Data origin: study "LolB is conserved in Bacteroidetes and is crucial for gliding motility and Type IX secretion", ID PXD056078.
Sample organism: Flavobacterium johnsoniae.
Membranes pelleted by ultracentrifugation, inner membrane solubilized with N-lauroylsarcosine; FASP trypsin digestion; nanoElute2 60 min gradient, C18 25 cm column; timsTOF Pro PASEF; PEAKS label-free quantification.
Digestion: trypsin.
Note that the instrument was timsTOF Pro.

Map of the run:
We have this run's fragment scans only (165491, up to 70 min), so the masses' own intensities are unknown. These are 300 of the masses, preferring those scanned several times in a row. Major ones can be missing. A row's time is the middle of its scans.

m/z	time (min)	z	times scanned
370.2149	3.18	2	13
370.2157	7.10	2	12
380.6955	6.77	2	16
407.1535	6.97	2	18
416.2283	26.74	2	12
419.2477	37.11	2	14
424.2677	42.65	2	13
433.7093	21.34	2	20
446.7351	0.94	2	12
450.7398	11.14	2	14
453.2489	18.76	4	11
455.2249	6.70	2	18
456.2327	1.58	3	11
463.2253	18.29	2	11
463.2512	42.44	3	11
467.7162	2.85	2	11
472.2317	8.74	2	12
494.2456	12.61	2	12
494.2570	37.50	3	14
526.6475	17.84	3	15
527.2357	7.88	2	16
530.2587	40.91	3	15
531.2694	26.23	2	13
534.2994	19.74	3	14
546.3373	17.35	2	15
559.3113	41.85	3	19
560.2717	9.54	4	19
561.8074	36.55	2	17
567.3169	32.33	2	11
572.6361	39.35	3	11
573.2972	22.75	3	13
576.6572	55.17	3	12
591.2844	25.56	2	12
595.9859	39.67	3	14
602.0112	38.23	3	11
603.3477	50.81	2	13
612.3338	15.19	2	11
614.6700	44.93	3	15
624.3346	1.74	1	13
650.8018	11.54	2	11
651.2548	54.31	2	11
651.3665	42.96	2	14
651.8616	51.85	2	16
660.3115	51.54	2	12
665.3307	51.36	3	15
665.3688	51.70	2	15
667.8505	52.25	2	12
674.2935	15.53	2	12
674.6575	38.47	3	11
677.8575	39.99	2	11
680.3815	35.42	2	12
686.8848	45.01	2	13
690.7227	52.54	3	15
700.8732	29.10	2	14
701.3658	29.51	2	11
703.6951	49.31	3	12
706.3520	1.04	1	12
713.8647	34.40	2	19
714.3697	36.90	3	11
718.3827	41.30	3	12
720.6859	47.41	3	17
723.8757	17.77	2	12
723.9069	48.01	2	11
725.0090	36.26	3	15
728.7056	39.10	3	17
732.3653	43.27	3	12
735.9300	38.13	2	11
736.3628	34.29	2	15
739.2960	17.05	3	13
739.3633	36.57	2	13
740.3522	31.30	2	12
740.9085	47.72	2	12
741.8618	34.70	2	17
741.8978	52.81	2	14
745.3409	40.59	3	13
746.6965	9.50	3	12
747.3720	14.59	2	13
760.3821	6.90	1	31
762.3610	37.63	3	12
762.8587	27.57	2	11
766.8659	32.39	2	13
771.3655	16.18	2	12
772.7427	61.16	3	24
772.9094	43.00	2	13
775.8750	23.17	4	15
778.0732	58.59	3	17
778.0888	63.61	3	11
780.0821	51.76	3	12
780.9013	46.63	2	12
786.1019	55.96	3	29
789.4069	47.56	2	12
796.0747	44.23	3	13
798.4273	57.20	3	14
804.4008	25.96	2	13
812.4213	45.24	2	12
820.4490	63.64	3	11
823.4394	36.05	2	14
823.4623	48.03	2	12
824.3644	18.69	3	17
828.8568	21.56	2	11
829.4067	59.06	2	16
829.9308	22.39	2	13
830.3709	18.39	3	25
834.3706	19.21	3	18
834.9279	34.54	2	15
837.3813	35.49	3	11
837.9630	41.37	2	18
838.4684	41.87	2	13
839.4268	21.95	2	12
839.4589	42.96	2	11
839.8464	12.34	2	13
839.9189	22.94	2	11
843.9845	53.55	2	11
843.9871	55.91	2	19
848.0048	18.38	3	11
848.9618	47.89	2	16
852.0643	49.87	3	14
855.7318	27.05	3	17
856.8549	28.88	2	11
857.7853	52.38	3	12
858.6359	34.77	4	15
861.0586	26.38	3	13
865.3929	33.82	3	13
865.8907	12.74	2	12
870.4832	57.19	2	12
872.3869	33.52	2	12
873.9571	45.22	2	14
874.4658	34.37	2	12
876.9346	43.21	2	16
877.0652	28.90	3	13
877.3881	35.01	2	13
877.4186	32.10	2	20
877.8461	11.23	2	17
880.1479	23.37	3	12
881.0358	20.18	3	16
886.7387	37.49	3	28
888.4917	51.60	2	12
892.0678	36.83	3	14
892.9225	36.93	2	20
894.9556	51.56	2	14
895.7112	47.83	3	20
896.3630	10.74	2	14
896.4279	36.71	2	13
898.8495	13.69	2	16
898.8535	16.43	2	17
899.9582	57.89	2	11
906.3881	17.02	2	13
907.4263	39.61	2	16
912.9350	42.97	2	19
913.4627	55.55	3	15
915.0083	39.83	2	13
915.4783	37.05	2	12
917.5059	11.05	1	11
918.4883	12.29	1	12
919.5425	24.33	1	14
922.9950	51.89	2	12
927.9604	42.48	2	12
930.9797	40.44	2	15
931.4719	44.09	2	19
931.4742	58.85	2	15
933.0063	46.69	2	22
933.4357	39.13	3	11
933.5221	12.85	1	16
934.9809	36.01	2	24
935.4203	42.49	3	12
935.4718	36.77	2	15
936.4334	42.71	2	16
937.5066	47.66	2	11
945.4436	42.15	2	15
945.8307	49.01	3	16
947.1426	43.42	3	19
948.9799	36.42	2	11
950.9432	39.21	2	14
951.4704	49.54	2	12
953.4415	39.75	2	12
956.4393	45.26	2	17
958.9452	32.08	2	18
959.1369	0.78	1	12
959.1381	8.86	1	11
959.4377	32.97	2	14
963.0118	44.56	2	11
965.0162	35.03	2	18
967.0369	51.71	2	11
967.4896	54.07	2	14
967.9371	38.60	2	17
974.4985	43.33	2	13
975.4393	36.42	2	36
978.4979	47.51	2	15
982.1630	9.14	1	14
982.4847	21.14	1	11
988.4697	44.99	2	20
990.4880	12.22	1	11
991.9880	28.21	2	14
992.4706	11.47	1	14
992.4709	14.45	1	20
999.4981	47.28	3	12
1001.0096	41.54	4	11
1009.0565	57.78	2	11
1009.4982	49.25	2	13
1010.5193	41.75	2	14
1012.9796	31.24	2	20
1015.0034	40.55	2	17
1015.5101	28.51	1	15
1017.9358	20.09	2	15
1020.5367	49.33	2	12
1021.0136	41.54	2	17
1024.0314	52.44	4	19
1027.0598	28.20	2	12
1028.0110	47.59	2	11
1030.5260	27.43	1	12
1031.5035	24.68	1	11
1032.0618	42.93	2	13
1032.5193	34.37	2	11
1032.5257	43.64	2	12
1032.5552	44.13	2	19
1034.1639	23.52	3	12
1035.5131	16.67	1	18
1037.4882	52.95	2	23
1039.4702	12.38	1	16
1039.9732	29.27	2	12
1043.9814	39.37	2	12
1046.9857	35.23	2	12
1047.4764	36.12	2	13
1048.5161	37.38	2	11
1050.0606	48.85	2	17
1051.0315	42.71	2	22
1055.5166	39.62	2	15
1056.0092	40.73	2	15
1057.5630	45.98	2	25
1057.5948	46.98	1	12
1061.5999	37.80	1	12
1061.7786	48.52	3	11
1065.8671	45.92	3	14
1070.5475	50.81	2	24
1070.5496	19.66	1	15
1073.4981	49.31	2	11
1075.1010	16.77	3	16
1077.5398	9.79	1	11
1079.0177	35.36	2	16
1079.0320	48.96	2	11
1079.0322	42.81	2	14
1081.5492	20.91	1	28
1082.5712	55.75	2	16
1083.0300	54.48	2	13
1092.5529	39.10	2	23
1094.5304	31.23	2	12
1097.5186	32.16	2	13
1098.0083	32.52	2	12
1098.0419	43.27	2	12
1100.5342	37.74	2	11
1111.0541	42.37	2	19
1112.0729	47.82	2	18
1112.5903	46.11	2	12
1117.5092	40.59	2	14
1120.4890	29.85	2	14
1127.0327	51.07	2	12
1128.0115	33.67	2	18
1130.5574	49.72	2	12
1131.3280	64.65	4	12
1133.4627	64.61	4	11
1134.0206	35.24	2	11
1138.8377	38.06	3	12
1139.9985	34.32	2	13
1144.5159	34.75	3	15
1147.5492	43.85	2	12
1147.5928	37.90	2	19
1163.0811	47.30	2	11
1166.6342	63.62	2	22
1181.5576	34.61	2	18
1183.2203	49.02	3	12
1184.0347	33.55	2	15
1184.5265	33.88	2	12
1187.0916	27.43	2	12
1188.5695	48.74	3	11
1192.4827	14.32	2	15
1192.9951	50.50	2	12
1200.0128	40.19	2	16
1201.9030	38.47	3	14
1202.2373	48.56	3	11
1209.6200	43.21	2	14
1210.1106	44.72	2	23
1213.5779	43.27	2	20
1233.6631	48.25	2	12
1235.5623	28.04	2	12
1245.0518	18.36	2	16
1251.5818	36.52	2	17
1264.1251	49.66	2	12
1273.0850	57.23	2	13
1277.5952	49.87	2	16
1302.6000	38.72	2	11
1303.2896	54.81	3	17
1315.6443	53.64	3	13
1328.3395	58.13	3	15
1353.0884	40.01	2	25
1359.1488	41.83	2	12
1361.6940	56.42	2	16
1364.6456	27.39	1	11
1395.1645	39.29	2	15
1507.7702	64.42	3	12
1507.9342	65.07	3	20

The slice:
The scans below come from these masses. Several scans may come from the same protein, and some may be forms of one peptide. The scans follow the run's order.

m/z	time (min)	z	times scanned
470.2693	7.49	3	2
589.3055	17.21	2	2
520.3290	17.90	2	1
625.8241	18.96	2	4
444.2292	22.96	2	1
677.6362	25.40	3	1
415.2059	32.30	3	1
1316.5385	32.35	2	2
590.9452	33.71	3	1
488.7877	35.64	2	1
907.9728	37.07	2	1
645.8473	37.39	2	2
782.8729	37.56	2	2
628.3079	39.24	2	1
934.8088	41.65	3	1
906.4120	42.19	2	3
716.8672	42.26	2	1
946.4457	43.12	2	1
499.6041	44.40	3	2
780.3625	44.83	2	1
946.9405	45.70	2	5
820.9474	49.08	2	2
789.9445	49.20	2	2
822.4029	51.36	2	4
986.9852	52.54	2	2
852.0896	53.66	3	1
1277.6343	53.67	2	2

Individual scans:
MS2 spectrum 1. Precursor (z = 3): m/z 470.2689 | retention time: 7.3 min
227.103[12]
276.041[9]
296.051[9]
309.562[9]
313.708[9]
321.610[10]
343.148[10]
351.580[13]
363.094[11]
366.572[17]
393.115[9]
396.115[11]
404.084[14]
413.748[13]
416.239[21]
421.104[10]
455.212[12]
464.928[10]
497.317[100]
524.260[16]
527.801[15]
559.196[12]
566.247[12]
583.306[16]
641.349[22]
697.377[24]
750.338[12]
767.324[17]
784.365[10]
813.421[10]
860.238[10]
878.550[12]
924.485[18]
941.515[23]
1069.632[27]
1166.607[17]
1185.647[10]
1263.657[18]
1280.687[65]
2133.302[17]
Identified fragments:
497.317 y4
413.748 y7²⁺ +NSK
941.515 y8 +D
527.801 y9²⁺ +I
1280.687 y11 +PE
583.306 b5
924.485 y8-NH3
1166.607 y10-NH3
1263.657 y11-NH3
227.103 internal PE
455.212 internal PEID
Proposed peptide: KPEIDNSKPRPK
Posterior probability: 0.90
Next best: none in contention

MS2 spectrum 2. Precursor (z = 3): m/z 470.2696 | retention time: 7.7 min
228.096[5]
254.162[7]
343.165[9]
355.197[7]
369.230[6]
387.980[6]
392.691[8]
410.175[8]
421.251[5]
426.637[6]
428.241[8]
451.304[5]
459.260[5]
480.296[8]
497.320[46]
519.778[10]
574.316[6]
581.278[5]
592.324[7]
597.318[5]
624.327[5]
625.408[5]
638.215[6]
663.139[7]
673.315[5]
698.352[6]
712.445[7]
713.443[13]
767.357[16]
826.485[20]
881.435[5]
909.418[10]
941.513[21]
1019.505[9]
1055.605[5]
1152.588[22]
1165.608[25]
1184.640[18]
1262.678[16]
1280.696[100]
Same precursor as scan 1 and at about the same time. Recurring here: scan 1's y4, y8 and y11.
Identified fragments:
497.320 y4
625.408 y5 +K
712.445 y6 +S
826.485 y7 +N
941.513 y8 +D
592.324 y10²⁺ +EI
1280.696 y11 +P
355.197 b3 +KPE
392.691 b7²⁺
1262.678 b11
480.296 y4-NH3
767.357 b7-NH3
574.316 b10-H2O²⁺
254.162 internal PR
Proposed peptide: KPEIDNSKPRPK
Posterior probability: 0.99
Next best: none in contention

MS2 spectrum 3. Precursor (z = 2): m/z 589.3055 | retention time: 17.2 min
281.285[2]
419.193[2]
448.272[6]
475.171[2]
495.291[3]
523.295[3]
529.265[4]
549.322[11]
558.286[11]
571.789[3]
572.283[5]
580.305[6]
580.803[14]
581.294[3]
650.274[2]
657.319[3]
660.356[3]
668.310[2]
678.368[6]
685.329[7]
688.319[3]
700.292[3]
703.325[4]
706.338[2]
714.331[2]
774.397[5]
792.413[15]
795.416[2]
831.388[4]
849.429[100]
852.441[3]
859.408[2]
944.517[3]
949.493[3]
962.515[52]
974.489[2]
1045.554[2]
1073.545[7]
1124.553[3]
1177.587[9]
Identified fragments:
448.272 y4
549.322 y5 +T
678.368 y6 +E
792.413 y7 +N
849.429 y8 +G
962.515 y9 +I
660.356 y6-H2O
774.397 y7-H2O
944.517 y9-H2O
1045.554 y10-H2O
580.305 precursor-H2O²⁺
580.803 precursor-NH3²⁺
Proposed peptide: NTIGNETSTIK
Posterior probability: 0.99
Next best: none in contention

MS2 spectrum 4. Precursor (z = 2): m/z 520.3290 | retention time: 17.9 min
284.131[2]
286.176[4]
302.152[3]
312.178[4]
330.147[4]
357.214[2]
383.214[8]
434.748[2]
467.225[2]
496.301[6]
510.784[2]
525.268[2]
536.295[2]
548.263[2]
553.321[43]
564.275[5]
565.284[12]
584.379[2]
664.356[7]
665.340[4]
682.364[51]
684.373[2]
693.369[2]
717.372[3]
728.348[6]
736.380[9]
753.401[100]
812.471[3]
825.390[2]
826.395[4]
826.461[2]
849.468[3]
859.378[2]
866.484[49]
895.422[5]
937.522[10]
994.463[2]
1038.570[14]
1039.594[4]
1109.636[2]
Identified fragments:
584.379 y5
357.214 y6²⁺ +E
Proposed peptide: KVVEPVLQK
Posterior probability: 0.35
Next best: none in contention

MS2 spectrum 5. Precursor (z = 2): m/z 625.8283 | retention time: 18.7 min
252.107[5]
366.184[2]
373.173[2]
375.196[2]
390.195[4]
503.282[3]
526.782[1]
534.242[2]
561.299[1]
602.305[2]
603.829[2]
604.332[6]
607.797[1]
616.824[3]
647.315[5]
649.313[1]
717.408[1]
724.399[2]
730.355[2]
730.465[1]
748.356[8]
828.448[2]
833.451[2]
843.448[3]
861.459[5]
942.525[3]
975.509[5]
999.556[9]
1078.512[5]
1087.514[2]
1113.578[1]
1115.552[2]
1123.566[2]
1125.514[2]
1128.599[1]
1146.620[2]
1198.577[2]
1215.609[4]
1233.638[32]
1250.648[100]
Identified fragments:
390.195 y3 +NEK
503.282 y4 +L
604.332 y5 +T
717.408 y6 +I
942.525 y8 +PQ
999.556 y9 +G
1113.578 y10 +N
252.107 b2 +HN
534.242 b5 +GPQ
647.315 b6 +I
861.459 b8 +TL
975.509 b9 +N
373.173 y3-NH3
828.448 y7-NH3
730.355 b7-H2O
366.184 b7-NH3²⁺
843.448 b8-H2O
1087.514 b10-NH3
616.824 precursor-H2O²⁺
1250.648 precursor
Proposed peptide: HNGPQITLNEK
Posterior probability: 0.99
Next best: none in contention

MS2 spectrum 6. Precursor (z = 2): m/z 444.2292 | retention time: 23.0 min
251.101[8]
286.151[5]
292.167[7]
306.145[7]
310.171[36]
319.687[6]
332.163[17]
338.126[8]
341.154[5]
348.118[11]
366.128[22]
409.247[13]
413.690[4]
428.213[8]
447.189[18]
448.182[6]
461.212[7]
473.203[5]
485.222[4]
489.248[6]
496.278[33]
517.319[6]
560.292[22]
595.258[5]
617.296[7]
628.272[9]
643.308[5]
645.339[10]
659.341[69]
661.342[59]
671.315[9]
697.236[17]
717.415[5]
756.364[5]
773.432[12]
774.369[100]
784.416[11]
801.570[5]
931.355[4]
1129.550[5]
Identified fragments:
409.247 y3 +VYK
496.278 y4 +S
659.341 y5 +Y
774.369 y6 +D
292.167 y2-H2O
756.364 y6-H2O
251.101 internal YS
348.118 internal DYS-H2O
366.128 internal DYS
Proposed peptide: IDYSVYK
Posterior probability: 0.99
Next best: none in contention

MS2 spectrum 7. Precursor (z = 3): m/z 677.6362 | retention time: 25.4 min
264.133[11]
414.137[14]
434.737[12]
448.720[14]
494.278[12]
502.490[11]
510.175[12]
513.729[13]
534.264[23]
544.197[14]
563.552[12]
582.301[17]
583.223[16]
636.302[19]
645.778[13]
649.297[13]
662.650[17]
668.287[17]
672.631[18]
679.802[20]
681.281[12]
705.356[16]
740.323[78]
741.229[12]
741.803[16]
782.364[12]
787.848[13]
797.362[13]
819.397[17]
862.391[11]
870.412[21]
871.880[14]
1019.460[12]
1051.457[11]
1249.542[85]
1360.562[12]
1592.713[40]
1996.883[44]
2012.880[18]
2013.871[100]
Identified fragments:
705.356 y6
819.397 y7 +N
1249.542 y11
740.323 y13²⁺ +TE
1592.713 y14 +L
782.364 b6
1360.562 y12-H2O
681.281 y12-NH3²⁺
787.848 y14-H2O²⁺
534.264 b4-H2O
636.302 b5-NH3
264.133 a2
Proposed peptide: QYFLTEGEDENDDTAKR
Posterior probability: 0.90
Next best: none in contention

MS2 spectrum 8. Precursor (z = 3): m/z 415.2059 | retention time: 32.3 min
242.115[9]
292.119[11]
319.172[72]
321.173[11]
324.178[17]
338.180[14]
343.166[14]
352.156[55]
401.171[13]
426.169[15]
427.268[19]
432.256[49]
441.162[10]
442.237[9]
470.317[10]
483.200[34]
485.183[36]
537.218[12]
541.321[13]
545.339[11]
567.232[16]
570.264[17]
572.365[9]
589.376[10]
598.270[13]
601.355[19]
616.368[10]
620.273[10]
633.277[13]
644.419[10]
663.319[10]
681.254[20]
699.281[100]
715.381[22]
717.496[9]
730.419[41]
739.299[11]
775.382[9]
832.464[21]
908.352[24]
Identified fragments:
319.172 y3 +SGR
432.256 y4 +I
545.339 y5 +L
483.200 b4
699.281 b6 +TD
485.183 internal HMTD
Proposed peptide: DVHMTDLISGR
Posterior probability: 0.99
Next best: none in contention

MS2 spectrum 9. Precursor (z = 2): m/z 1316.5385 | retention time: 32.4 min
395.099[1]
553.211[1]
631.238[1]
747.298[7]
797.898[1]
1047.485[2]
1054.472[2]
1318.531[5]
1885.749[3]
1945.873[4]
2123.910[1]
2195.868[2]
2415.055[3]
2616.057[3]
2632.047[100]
Identified fragments:
553.211 y4
1885.749 y17
747.298 b6
2632.047 precursor
Proposed peptide: YAYEGYPANPNGSDYNTAMMC[Carbamidomethyl]DK
Posterior probability: 0.60
Next best: none in contention

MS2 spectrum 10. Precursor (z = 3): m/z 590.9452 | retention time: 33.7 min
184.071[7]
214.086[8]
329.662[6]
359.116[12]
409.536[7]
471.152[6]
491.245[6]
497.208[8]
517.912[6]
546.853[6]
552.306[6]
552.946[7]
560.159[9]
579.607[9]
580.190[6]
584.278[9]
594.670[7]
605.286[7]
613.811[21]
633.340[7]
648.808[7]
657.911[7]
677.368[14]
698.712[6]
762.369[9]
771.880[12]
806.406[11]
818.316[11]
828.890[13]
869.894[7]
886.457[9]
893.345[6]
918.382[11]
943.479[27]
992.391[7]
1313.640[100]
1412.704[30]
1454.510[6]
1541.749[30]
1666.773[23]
Identified fragments:
677.368 y6
806.406 y7 +E
943.479 y8 +H
613.811 y10²⁺ +PW
1313.640 y11 +S
1412.704 y12 +V
1541.749 y13 +E
828.890 y14²⁺ +D
359.116 b3 +NDE
605.286 y10-NH3²⁺
648.808 y11-NH3²⁺
762.369 y13-H2O²⁺
Proposed peptide: NDEVSPWHEAFVNAR
Posterior probability: 0.99
Next best: none in contention

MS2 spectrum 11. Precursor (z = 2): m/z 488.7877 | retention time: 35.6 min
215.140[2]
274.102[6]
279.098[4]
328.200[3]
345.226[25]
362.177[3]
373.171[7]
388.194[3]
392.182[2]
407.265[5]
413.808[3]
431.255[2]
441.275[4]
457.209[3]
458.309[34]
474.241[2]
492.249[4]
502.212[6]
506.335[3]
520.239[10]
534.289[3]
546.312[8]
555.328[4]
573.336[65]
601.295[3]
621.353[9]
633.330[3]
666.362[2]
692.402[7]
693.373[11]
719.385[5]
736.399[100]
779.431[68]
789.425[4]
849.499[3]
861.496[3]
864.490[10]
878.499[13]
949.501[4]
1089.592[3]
Identified fragments: nothing assigned
Proposed peptide: no confident match
Some peaks fit a peptide that may have been co-isolated: VVSADVFLK [z=2] - y3 407.265, y4 506.335, y6 692.402, y7 779.431, y8 878.499

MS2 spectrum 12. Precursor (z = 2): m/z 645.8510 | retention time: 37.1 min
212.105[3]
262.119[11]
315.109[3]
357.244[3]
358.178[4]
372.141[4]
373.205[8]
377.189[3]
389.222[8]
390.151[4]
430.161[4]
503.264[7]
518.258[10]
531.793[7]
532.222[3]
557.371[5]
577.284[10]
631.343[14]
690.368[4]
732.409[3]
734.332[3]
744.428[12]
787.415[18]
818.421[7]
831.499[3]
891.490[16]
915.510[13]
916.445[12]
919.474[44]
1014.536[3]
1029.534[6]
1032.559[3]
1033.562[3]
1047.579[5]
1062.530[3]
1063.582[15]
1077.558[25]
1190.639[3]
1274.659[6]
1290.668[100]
Identified fragments:
357.244 y3 +IPK
787.415 y7
915.510 y8 +K
531.793 y9²⁺ +F
734.332 b6
358.178 b3-H2O
916.445 b8-H2O
Proposed peptide: DIFKDDISIPK
Posterior probability: 0.99
Next best: none in contention
Likely co-fragmented peptide: TLGEFIIENQK [z=2] - y4 518.258, y7 891.490, y9 1077.558, y10 1190.639

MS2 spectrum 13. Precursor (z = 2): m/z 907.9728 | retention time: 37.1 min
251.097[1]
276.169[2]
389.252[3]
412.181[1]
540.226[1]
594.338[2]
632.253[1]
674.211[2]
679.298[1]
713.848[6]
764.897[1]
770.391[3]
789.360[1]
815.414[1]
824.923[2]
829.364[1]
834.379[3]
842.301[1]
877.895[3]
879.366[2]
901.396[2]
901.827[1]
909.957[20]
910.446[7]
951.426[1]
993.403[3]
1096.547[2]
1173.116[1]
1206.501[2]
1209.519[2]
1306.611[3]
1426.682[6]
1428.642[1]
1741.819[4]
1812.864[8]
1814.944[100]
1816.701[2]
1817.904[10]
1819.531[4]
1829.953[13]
Identified fragments:
1426.682 y12
713.848 y12²⁺
770.391 y13²⁺ +L
276.169 b2 +FK
389.252 b3 +L
Proposed peptide: FKLPYAEDQYNIVSK
Posterior probability: 0.60
Next best: none in contention

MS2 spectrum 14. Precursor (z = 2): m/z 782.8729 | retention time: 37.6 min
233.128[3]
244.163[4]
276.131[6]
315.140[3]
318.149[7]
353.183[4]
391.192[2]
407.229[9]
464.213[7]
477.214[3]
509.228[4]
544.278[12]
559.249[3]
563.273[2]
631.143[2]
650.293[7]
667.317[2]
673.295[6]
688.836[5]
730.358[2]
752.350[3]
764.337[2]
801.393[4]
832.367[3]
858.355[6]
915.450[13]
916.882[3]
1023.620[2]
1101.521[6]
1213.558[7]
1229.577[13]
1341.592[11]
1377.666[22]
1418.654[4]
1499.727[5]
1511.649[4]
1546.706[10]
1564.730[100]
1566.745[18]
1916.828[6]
Identified fragments:
244.163 y2 +PK
407.229 y3 +Y
544.278 y4 +H
801.393 y6 +WA
915.450 y7 +N
1101.521 y8 +W
1229.577 y9 +Q
688.836 y10²⁺ +F
464.213 b4
650.293 b5 +W
764.337 b6 +N
1418.654 b11
730.358 y11-H2O²⁺
318.149 b3-H2O
1564.730 precursor
509.228 internal NWAH
Proposed peptide: STFQWNWAHYPK
Posterior probability: 0.99
Next best: none in contention

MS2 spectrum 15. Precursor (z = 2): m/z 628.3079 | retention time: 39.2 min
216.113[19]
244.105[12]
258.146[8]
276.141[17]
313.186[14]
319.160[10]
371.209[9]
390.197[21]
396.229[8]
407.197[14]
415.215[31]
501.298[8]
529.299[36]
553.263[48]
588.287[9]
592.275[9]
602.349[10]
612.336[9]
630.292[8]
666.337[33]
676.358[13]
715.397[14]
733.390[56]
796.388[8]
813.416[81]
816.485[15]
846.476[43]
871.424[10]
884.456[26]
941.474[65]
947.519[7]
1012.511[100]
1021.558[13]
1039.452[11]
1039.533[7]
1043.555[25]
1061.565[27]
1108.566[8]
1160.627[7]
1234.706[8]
Identified fragments:
390.197 y3 +NEK
553.263 y4 +Y
666.337 y5 +L
813.416 y6 +F
884.456 y7 +A
941.474 y8 +G
1012.511 y9 +A
244.105 b2 +GW
258.146 y2-H2O
796.388 y6-NH3
216.113 a2
Proposed peptide: GWAGAFLYNEK
Posterior probability: 0.99
Next best: none in contention

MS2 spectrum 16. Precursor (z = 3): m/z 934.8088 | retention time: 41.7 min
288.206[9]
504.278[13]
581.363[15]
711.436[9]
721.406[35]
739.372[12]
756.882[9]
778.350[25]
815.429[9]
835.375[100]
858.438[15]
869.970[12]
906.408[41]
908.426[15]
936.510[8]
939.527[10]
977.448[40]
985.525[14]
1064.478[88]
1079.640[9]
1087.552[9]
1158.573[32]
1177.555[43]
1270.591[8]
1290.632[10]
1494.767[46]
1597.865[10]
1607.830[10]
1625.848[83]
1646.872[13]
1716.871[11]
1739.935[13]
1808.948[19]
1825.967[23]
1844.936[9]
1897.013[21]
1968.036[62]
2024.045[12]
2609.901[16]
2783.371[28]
Identified fragments:
288.206 y2 +IR
504.278 y4 +TD
778.350 y6 +NC[Carbamidomethyl]
835.375 y7 +G
906.408 y8 +A
977.448 y9 +A
1064.478 y10 +S
1177.555 y11 +I
1290.632 y12 +I
858.438 y17²⁺
1087.552 b9
1158.573 b10 +A
756.882 b14²⁺
1625.848 b15 +I
869.970 b16²⁺ +I
1825.967 b17 +S
1897.013 b18 +A
1968.036 b19 +A
1494.767 b14-H2O
1607.830 b15-H2O
1808.948 b17-NH3
1597.865 a15
581.363 internal PGTVII
Proposed peptide: QKYPNDEVIAPGTVIISAAGNC[Carbamidomethyl]TDIR
Posterior probability: 0.90
Next best: none in contention

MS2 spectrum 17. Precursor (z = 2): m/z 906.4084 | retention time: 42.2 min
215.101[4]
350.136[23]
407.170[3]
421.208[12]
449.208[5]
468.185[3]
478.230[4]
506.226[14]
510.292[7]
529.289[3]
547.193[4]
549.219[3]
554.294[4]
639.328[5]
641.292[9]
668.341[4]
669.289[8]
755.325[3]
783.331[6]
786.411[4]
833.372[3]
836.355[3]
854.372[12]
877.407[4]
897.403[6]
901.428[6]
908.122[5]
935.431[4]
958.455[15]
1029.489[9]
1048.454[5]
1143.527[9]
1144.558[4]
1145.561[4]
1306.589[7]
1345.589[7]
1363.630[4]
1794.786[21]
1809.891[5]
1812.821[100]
Identified fragments:
510.292 y4
639.328 y5 +E
786.411 y6 +F
901.428 y7 +D
958.455 y8 +G
1029.489 y9 +A
1143.527 y10 +N
1306.589 y11 +Y
1363.630 y12 +G
350.136 b3 +YAD
449.208 b4 +V
506.226 b5 +G
669.289 b6 +Y
783.331 b7 +N
854.372 b8 +A
1345.589 y12-H2O
836.355 b8-H2O
421.208 a4
478.230 a5
641.292 a6
897.403 precursor-H2O²⁺
215.101 internal DV
Proposed peptide: YADVGYNAGDFESYLK
Posterior probability: 0.99
Next best: none in contention

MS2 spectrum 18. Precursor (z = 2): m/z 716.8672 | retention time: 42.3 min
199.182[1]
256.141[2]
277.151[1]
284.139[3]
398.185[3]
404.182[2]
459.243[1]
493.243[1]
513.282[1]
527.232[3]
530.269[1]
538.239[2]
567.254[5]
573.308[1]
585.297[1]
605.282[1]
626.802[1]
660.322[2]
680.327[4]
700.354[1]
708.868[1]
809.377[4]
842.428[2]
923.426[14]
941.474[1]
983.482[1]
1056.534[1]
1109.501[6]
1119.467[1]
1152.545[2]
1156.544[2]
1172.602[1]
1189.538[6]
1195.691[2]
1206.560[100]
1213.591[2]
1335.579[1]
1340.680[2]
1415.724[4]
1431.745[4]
Identified fragments:
404.182 y3 +NDR
567.254 y4 +Y
680.327 y5 +I
809.377 y6 +E
923.426 y7 +N
1109.501 y8 +W
1206.560 y9 +P
660.322 y10²⁺ +I
1189.538 y9-NH3
199.182 a2
284.139 internal PW
398.185 internal PWN
Proposed peptide: LIPWNEIYNDR
Posterior probability: 0.99
Next best: none in contention

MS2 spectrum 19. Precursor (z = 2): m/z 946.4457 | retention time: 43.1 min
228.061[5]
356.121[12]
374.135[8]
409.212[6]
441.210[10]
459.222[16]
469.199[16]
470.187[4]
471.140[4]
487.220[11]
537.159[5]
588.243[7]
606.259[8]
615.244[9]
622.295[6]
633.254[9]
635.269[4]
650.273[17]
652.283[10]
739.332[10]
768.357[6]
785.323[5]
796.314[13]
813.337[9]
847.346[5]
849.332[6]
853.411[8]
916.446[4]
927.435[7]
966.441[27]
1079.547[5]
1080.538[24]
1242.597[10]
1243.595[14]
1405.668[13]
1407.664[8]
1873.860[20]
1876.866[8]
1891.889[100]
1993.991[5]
Identified fragments:
409.212 y3 +DFK
652.283 y5 +QD
739.332 y6 +S
966.441 y8 +NL
1079.547 y9 +I
1242.597 y10 +Y
1405.668 y11 +Y
374.135 b4
487.220 b5 +I
650.273 b6 +Y
813.337 b7 +Y
635.269 y5-NH3
356.121 b4-H2O
469.199 b5-H2O
470.187 b5-NH3
633.254 b6-NH3
796.314 b7-NH3
459.222 a5
1891.889 precursor
1243.595 y10 isotope
Proposed peptide: NGDSIYYINLSQDDFK
Posterior probability: 0.99
Next best: none in contention

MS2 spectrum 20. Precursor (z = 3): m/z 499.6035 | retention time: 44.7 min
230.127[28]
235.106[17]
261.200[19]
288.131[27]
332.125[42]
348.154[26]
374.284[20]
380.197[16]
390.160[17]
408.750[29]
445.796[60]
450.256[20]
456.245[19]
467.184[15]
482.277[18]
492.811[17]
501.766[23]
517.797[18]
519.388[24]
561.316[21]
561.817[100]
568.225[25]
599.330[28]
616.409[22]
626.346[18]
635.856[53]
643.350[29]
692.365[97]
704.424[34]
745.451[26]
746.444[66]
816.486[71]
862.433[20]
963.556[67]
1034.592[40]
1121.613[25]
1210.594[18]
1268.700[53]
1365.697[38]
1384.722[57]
Identified fragments:
616.409 y5
745.451 y6 +E
816.486 y7 +A
408.750 y7²⁺
963.556 y8 +F
482.277 y8²⁺
1034.592 y9 +A
517.797 y9²⁺
1121.613 y10 +S
561.316 y10²⁺
1268.700 y11 +F
692.365 y12²⁺ +D
626.346 y11-NH3²⁺
1365.697 y12-H2O
348.154 internal FAE
Proposed peptide: IDFSAFAEKDLLK
Posterior probability: 0.99
Next best: none in contention

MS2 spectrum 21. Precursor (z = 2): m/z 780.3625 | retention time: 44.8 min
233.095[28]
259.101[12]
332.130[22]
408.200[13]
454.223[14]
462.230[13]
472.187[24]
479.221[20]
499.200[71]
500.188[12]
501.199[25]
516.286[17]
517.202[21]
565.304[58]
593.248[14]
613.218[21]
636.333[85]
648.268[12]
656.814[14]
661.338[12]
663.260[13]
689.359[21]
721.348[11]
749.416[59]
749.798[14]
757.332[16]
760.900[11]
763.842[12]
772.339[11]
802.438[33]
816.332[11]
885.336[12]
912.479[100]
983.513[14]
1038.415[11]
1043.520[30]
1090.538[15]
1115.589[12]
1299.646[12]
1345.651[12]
Identified fragments:
565.304 y5
636.333 y6 +A
749.416 y7 +L
912.479 y8 +Y
1043.520 y9 +M
1299.646 y12 +ANA
332.130 b3 +EMA
517.202 b5 +NA
499.200 b5-H2O
500.188 b5-NH3
233.095 a2
Proposed peptide: EMANAMYLAGFDVK
Posterior probability: 0.99
Next best: none in contention

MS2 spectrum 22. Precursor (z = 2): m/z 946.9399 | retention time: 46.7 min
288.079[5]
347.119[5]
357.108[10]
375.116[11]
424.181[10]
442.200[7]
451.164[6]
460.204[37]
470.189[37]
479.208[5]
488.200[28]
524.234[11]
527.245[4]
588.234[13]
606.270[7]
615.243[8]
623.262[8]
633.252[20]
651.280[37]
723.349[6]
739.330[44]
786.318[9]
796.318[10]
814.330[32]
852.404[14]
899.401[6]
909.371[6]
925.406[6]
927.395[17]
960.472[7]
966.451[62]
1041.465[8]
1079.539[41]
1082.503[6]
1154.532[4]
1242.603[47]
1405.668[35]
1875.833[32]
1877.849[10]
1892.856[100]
Identified fragments:
524.234 y4
739.330 y6 +SQ
852.404 y7 +L
966.451 y8 +N
1079.539 y9 +I
1242.603 y10 +Y
1405.668 y11 +Y
288.079 b3 +DGD
375.116 b4 +S
488.200 b5 +I
814.330 b7 +YY
927.395 b8 +I
1041.465 b9 +N
1154.532 b10 +L
357.108 b4-H2O
470.189 b5-H2O
633.252 b6-H2O
796.318 b7-H2O
347.119 a4
460.204 a5
1892.856 precursor
Proposed peptide: DGDSIYYINLSQDDFK
Posterior probability: 0.99
Next best: none in contention

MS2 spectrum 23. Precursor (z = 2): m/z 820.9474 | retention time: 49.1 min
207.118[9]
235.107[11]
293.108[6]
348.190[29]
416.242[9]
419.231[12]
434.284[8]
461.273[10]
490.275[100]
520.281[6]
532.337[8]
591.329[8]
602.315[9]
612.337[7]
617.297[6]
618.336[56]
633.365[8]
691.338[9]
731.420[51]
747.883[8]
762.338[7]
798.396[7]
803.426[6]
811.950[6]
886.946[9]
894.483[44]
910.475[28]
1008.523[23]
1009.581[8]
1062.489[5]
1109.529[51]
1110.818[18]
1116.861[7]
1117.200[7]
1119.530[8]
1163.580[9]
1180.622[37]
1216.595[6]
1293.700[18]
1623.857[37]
Identified fragments:
490.275 y4
618.336 y5 +Q
731.420 y6 +L
894.483 y7 +Y
1008.523 y8 +N
1180.622 y10 +AT
1293.700 y11 +L
235.107 b2 +AY
348.190 b3 +I
461.273 b4 +L
633.365 b6 +AT
910.475 b8 +NY
1163.580 y10-NH3
811.950 precursor-H2O²⁺
Proposed peptide: AYILATNYLQPFAR
Posterior probability: 0.99
Next best: none in contention

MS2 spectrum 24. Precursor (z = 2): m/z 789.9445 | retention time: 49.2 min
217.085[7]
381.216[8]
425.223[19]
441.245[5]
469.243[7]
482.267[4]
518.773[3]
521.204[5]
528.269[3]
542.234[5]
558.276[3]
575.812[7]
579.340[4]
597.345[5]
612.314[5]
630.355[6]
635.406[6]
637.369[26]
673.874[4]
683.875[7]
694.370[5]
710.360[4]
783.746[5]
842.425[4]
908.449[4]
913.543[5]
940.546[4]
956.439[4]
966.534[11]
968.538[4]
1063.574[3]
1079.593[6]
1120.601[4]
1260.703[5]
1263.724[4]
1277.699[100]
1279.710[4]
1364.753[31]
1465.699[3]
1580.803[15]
Identified fragments:
637.369 y5
966.534 y8 +ESI
1079.593 y9 +I
1277.699 y11 +PT
1364.753 y12 +S
1260.703 y11-NH3
630.355 y11-H2O²⁺
673.874 y12-H2O²⁺
381.216 b4-H2O
482.267 b5-H2O
528.269 internal PTIES
Proposed peptide: TLSPTIESIIVSYR
Posterior probability: 0.90
Next best: none in contention

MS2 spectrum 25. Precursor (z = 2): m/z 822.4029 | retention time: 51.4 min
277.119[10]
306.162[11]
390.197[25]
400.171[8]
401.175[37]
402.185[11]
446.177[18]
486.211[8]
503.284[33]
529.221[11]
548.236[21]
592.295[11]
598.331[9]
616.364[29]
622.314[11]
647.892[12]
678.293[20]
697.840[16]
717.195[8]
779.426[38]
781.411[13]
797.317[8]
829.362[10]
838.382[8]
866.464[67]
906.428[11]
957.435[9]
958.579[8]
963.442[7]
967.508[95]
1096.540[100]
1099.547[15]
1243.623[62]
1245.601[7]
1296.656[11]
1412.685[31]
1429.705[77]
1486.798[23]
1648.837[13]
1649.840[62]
Identified fragments:
390.197 y3 +DQK
503.284 y4 +L
616.364 y5 +L
779.426 y6 +Y
866.464 y7 +S
967.508 y8 +T
1096.540 y9 +E
1243.623 y10 +F
622.314 y10²⁺
1429.705 y11 +W
401.175 b3 +DVW
1412.685 y11-NH3
277.119 internal FE
Proposed peptide: DVWFETSYLLDQK
Posterior probability: 0.99
Next best: none in contention

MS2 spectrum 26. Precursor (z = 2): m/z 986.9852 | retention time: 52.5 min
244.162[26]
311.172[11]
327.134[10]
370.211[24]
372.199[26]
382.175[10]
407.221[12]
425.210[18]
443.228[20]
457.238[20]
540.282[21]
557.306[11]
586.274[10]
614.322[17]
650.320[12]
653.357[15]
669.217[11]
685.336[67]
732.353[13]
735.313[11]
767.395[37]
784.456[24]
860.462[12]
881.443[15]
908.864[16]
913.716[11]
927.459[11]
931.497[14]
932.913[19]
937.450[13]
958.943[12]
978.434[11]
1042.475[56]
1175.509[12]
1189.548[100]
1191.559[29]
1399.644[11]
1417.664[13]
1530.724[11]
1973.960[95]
Identified fragments:
244.162 y2 +PK
407.221 y3 +Y
927.459 y7
1042.475 y8 +D
1189.548 y9 +F
1417.664 y11 +EV
1530.724 y12 +L
937.450 y16²⁺
443.228 b5
931.497 b9
586.274 y9-H2O²⁺
1399.644 y11-H2O
425.210 b5-H2O
767.395 b8-NH3
Proposed peptide: VANSALEVFDLEDYYPK
Posterior probability: 0.99
Next best: none in contention

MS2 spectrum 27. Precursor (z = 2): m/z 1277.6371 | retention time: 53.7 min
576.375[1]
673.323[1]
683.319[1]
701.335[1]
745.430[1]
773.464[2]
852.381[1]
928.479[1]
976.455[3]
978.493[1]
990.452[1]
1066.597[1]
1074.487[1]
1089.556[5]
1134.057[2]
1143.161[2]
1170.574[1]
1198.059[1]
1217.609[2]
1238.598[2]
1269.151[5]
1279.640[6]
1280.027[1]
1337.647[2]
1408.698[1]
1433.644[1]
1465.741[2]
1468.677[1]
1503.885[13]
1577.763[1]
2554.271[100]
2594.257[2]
Identified fragments:
1238.598 y13
1337.647 y14 +V
1408.698 y15 +A
1465.741 y16 +G
701.335 b6
976.455 b8 +QF
1089.556 b9 +I
1217.609 b11 +GA
1577.763 b15
683.319 b6-H2O
2554.271 precursor
Proposed peptide: ETLEDIQFIGAVGGFSNSDVLGSAK
Posterior probability: 0.90
Next best: none in contention

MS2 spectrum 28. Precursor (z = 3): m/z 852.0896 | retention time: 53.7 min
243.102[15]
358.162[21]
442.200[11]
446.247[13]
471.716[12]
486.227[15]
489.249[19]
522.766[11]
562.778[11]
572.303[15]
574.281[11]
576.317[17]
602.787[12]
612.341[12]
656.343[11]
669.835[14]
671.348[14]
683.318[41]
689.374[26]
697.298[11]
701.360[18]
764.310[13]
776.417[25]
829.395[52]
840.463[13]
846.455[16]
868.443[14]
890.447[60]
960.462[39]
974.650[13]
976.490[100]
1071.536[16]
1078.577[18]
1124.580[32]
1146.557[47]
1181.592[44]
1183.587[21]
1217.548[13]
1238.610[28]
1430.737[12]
Identified fragments:
689.374 y7
776.417 y8 +S
890.447 y9 +N
489.249 y10²⁺ +S
1124.580 y11 +F
562.778 y11²⁺
1181.592 y12 +G
1238.610 y13 +G
829.395 b7
1146.557 b10 +FIG
1430.737 b14
960.462 y10-NH3
683.318 b6-H2O
1071.536 b9-H2O
358.162 internal LED
Proposed peptide: ETLEDIQFIGAVGGFSNSDVLGSAK
Posterior probability: 0.90
Next best: none in contention

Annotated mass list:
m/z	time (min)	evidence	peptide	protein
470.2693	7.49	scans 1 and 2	KPEIDNSKPRPK	purL
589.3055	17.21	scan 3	NTIGNETSTIK	purL
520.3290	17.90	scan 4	KVVEPVLQK (only a guess)	purL, if the peptide is right
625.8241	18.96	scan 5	HNGPQITLNEK	Uncharacterized protein (A5FNU9)
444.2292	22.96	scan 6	IDYSVYK	DUF2480 family protein (A0A1M5HAC3)
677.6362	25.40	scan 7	QYFLTEGEDENDDTAKR	Ca2+:H+ antiporter (A0A1M5VE37)
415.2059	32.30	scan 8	DVHMTDLISGR	purL
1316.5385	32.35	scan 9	YAYEGYPANPNGSDYNTAMMC[Carbamidomethyl]DK (uncertain)	purL, if the peptide is right
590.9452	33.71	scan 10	NDEVSPWHEAFVNAR	purL
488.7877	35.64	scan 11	not assigned	-
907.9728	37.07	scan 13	FKLPYAEDQYNIVSK (uncertain)	purL, if the peptide is right
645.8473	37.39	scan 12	DIFKDDISIPK	Uncharacterized protein (A5FNU9)
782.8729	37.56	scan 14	STFQWNWAHYPK	purL
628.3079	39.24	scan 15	GWAGAFLYNEK	purL
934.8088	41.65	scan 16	QKYPNDEVIAPGTVIISAAGNC[Carbamidomethyl]TDIR	purL
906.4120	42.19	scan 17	YADVGYNAGDFESYLK	purL
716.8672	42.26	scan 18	LIPWNEIYNDR	Uncharacterized protein (A5FNU9)
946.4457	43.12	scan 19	NGDSIYYINLSQDDFK	purL
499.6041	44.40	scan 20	IDFSAFAEKDLLK	purL
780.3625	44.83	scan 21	EMANAMYLAGFDVK	purL
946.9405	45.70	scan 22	DGDSIYYINLSQDDFK	purL (or a close relative)
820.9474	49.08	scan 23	AYILATNYLQPFAR	DUF2480 family protein (A0A1M5HAC3)
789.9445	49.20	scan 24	TLSPTIESIIVSYR	Ca2+:H+ antiporter (A0A1M5VE37)
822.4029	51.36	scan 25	DVWFETSYLLDQK	purL
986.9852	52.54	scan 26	VANSALEVFDLEDYYPK	DUF2480 family protein (A0A1M5HAC3)
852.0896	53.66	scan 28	ETLEDIQFIGAVGGFSNSDVLGSAK	purL
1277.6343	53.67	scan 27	ETLEDIQFIGAVGGFSNSDVLGSAK	purL

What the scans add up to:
- Scans 1, 2, 3, 8, 10, 14, 15, 16, 17, 19, 20, 21, 22, 25, 27 and 28: 14 peptides of Phosphoribosylformylglycinamidine synthase (purL, A5FAQ1). These scans cover residues 569-584, 729-754, 764-779, 790-800, 850-862, 918-930, 961-972, 986-1046, 1183-1194 and 1197-1211 of its 1217 residues. 1 of the peptides could also come from a close relative. Scans 4, 9 and 13 may belong here too.
- Scans 5, 12 and 18: 3 peptides of Uncharacterized protein (Fjoh_0079, A5FNU9). These scans cover residues 125-135, 191-201 and 210-220 of its 268 residues.
- Scans 6, 23 and 26: 3 peptides of DUF2480 family protein (SAMN05444388_101768, A0A1M5HAC3). These scans cover residues 8-24, 113-119 and 137-150 of its 169 residues.
- Scans 7 and 24: 2 peptides of Ca2+:H+ antiporter (SAMN05444388_11716, A0A1M5VE37). These scans cover residues 187-203 and 231-244 of its 358 residues.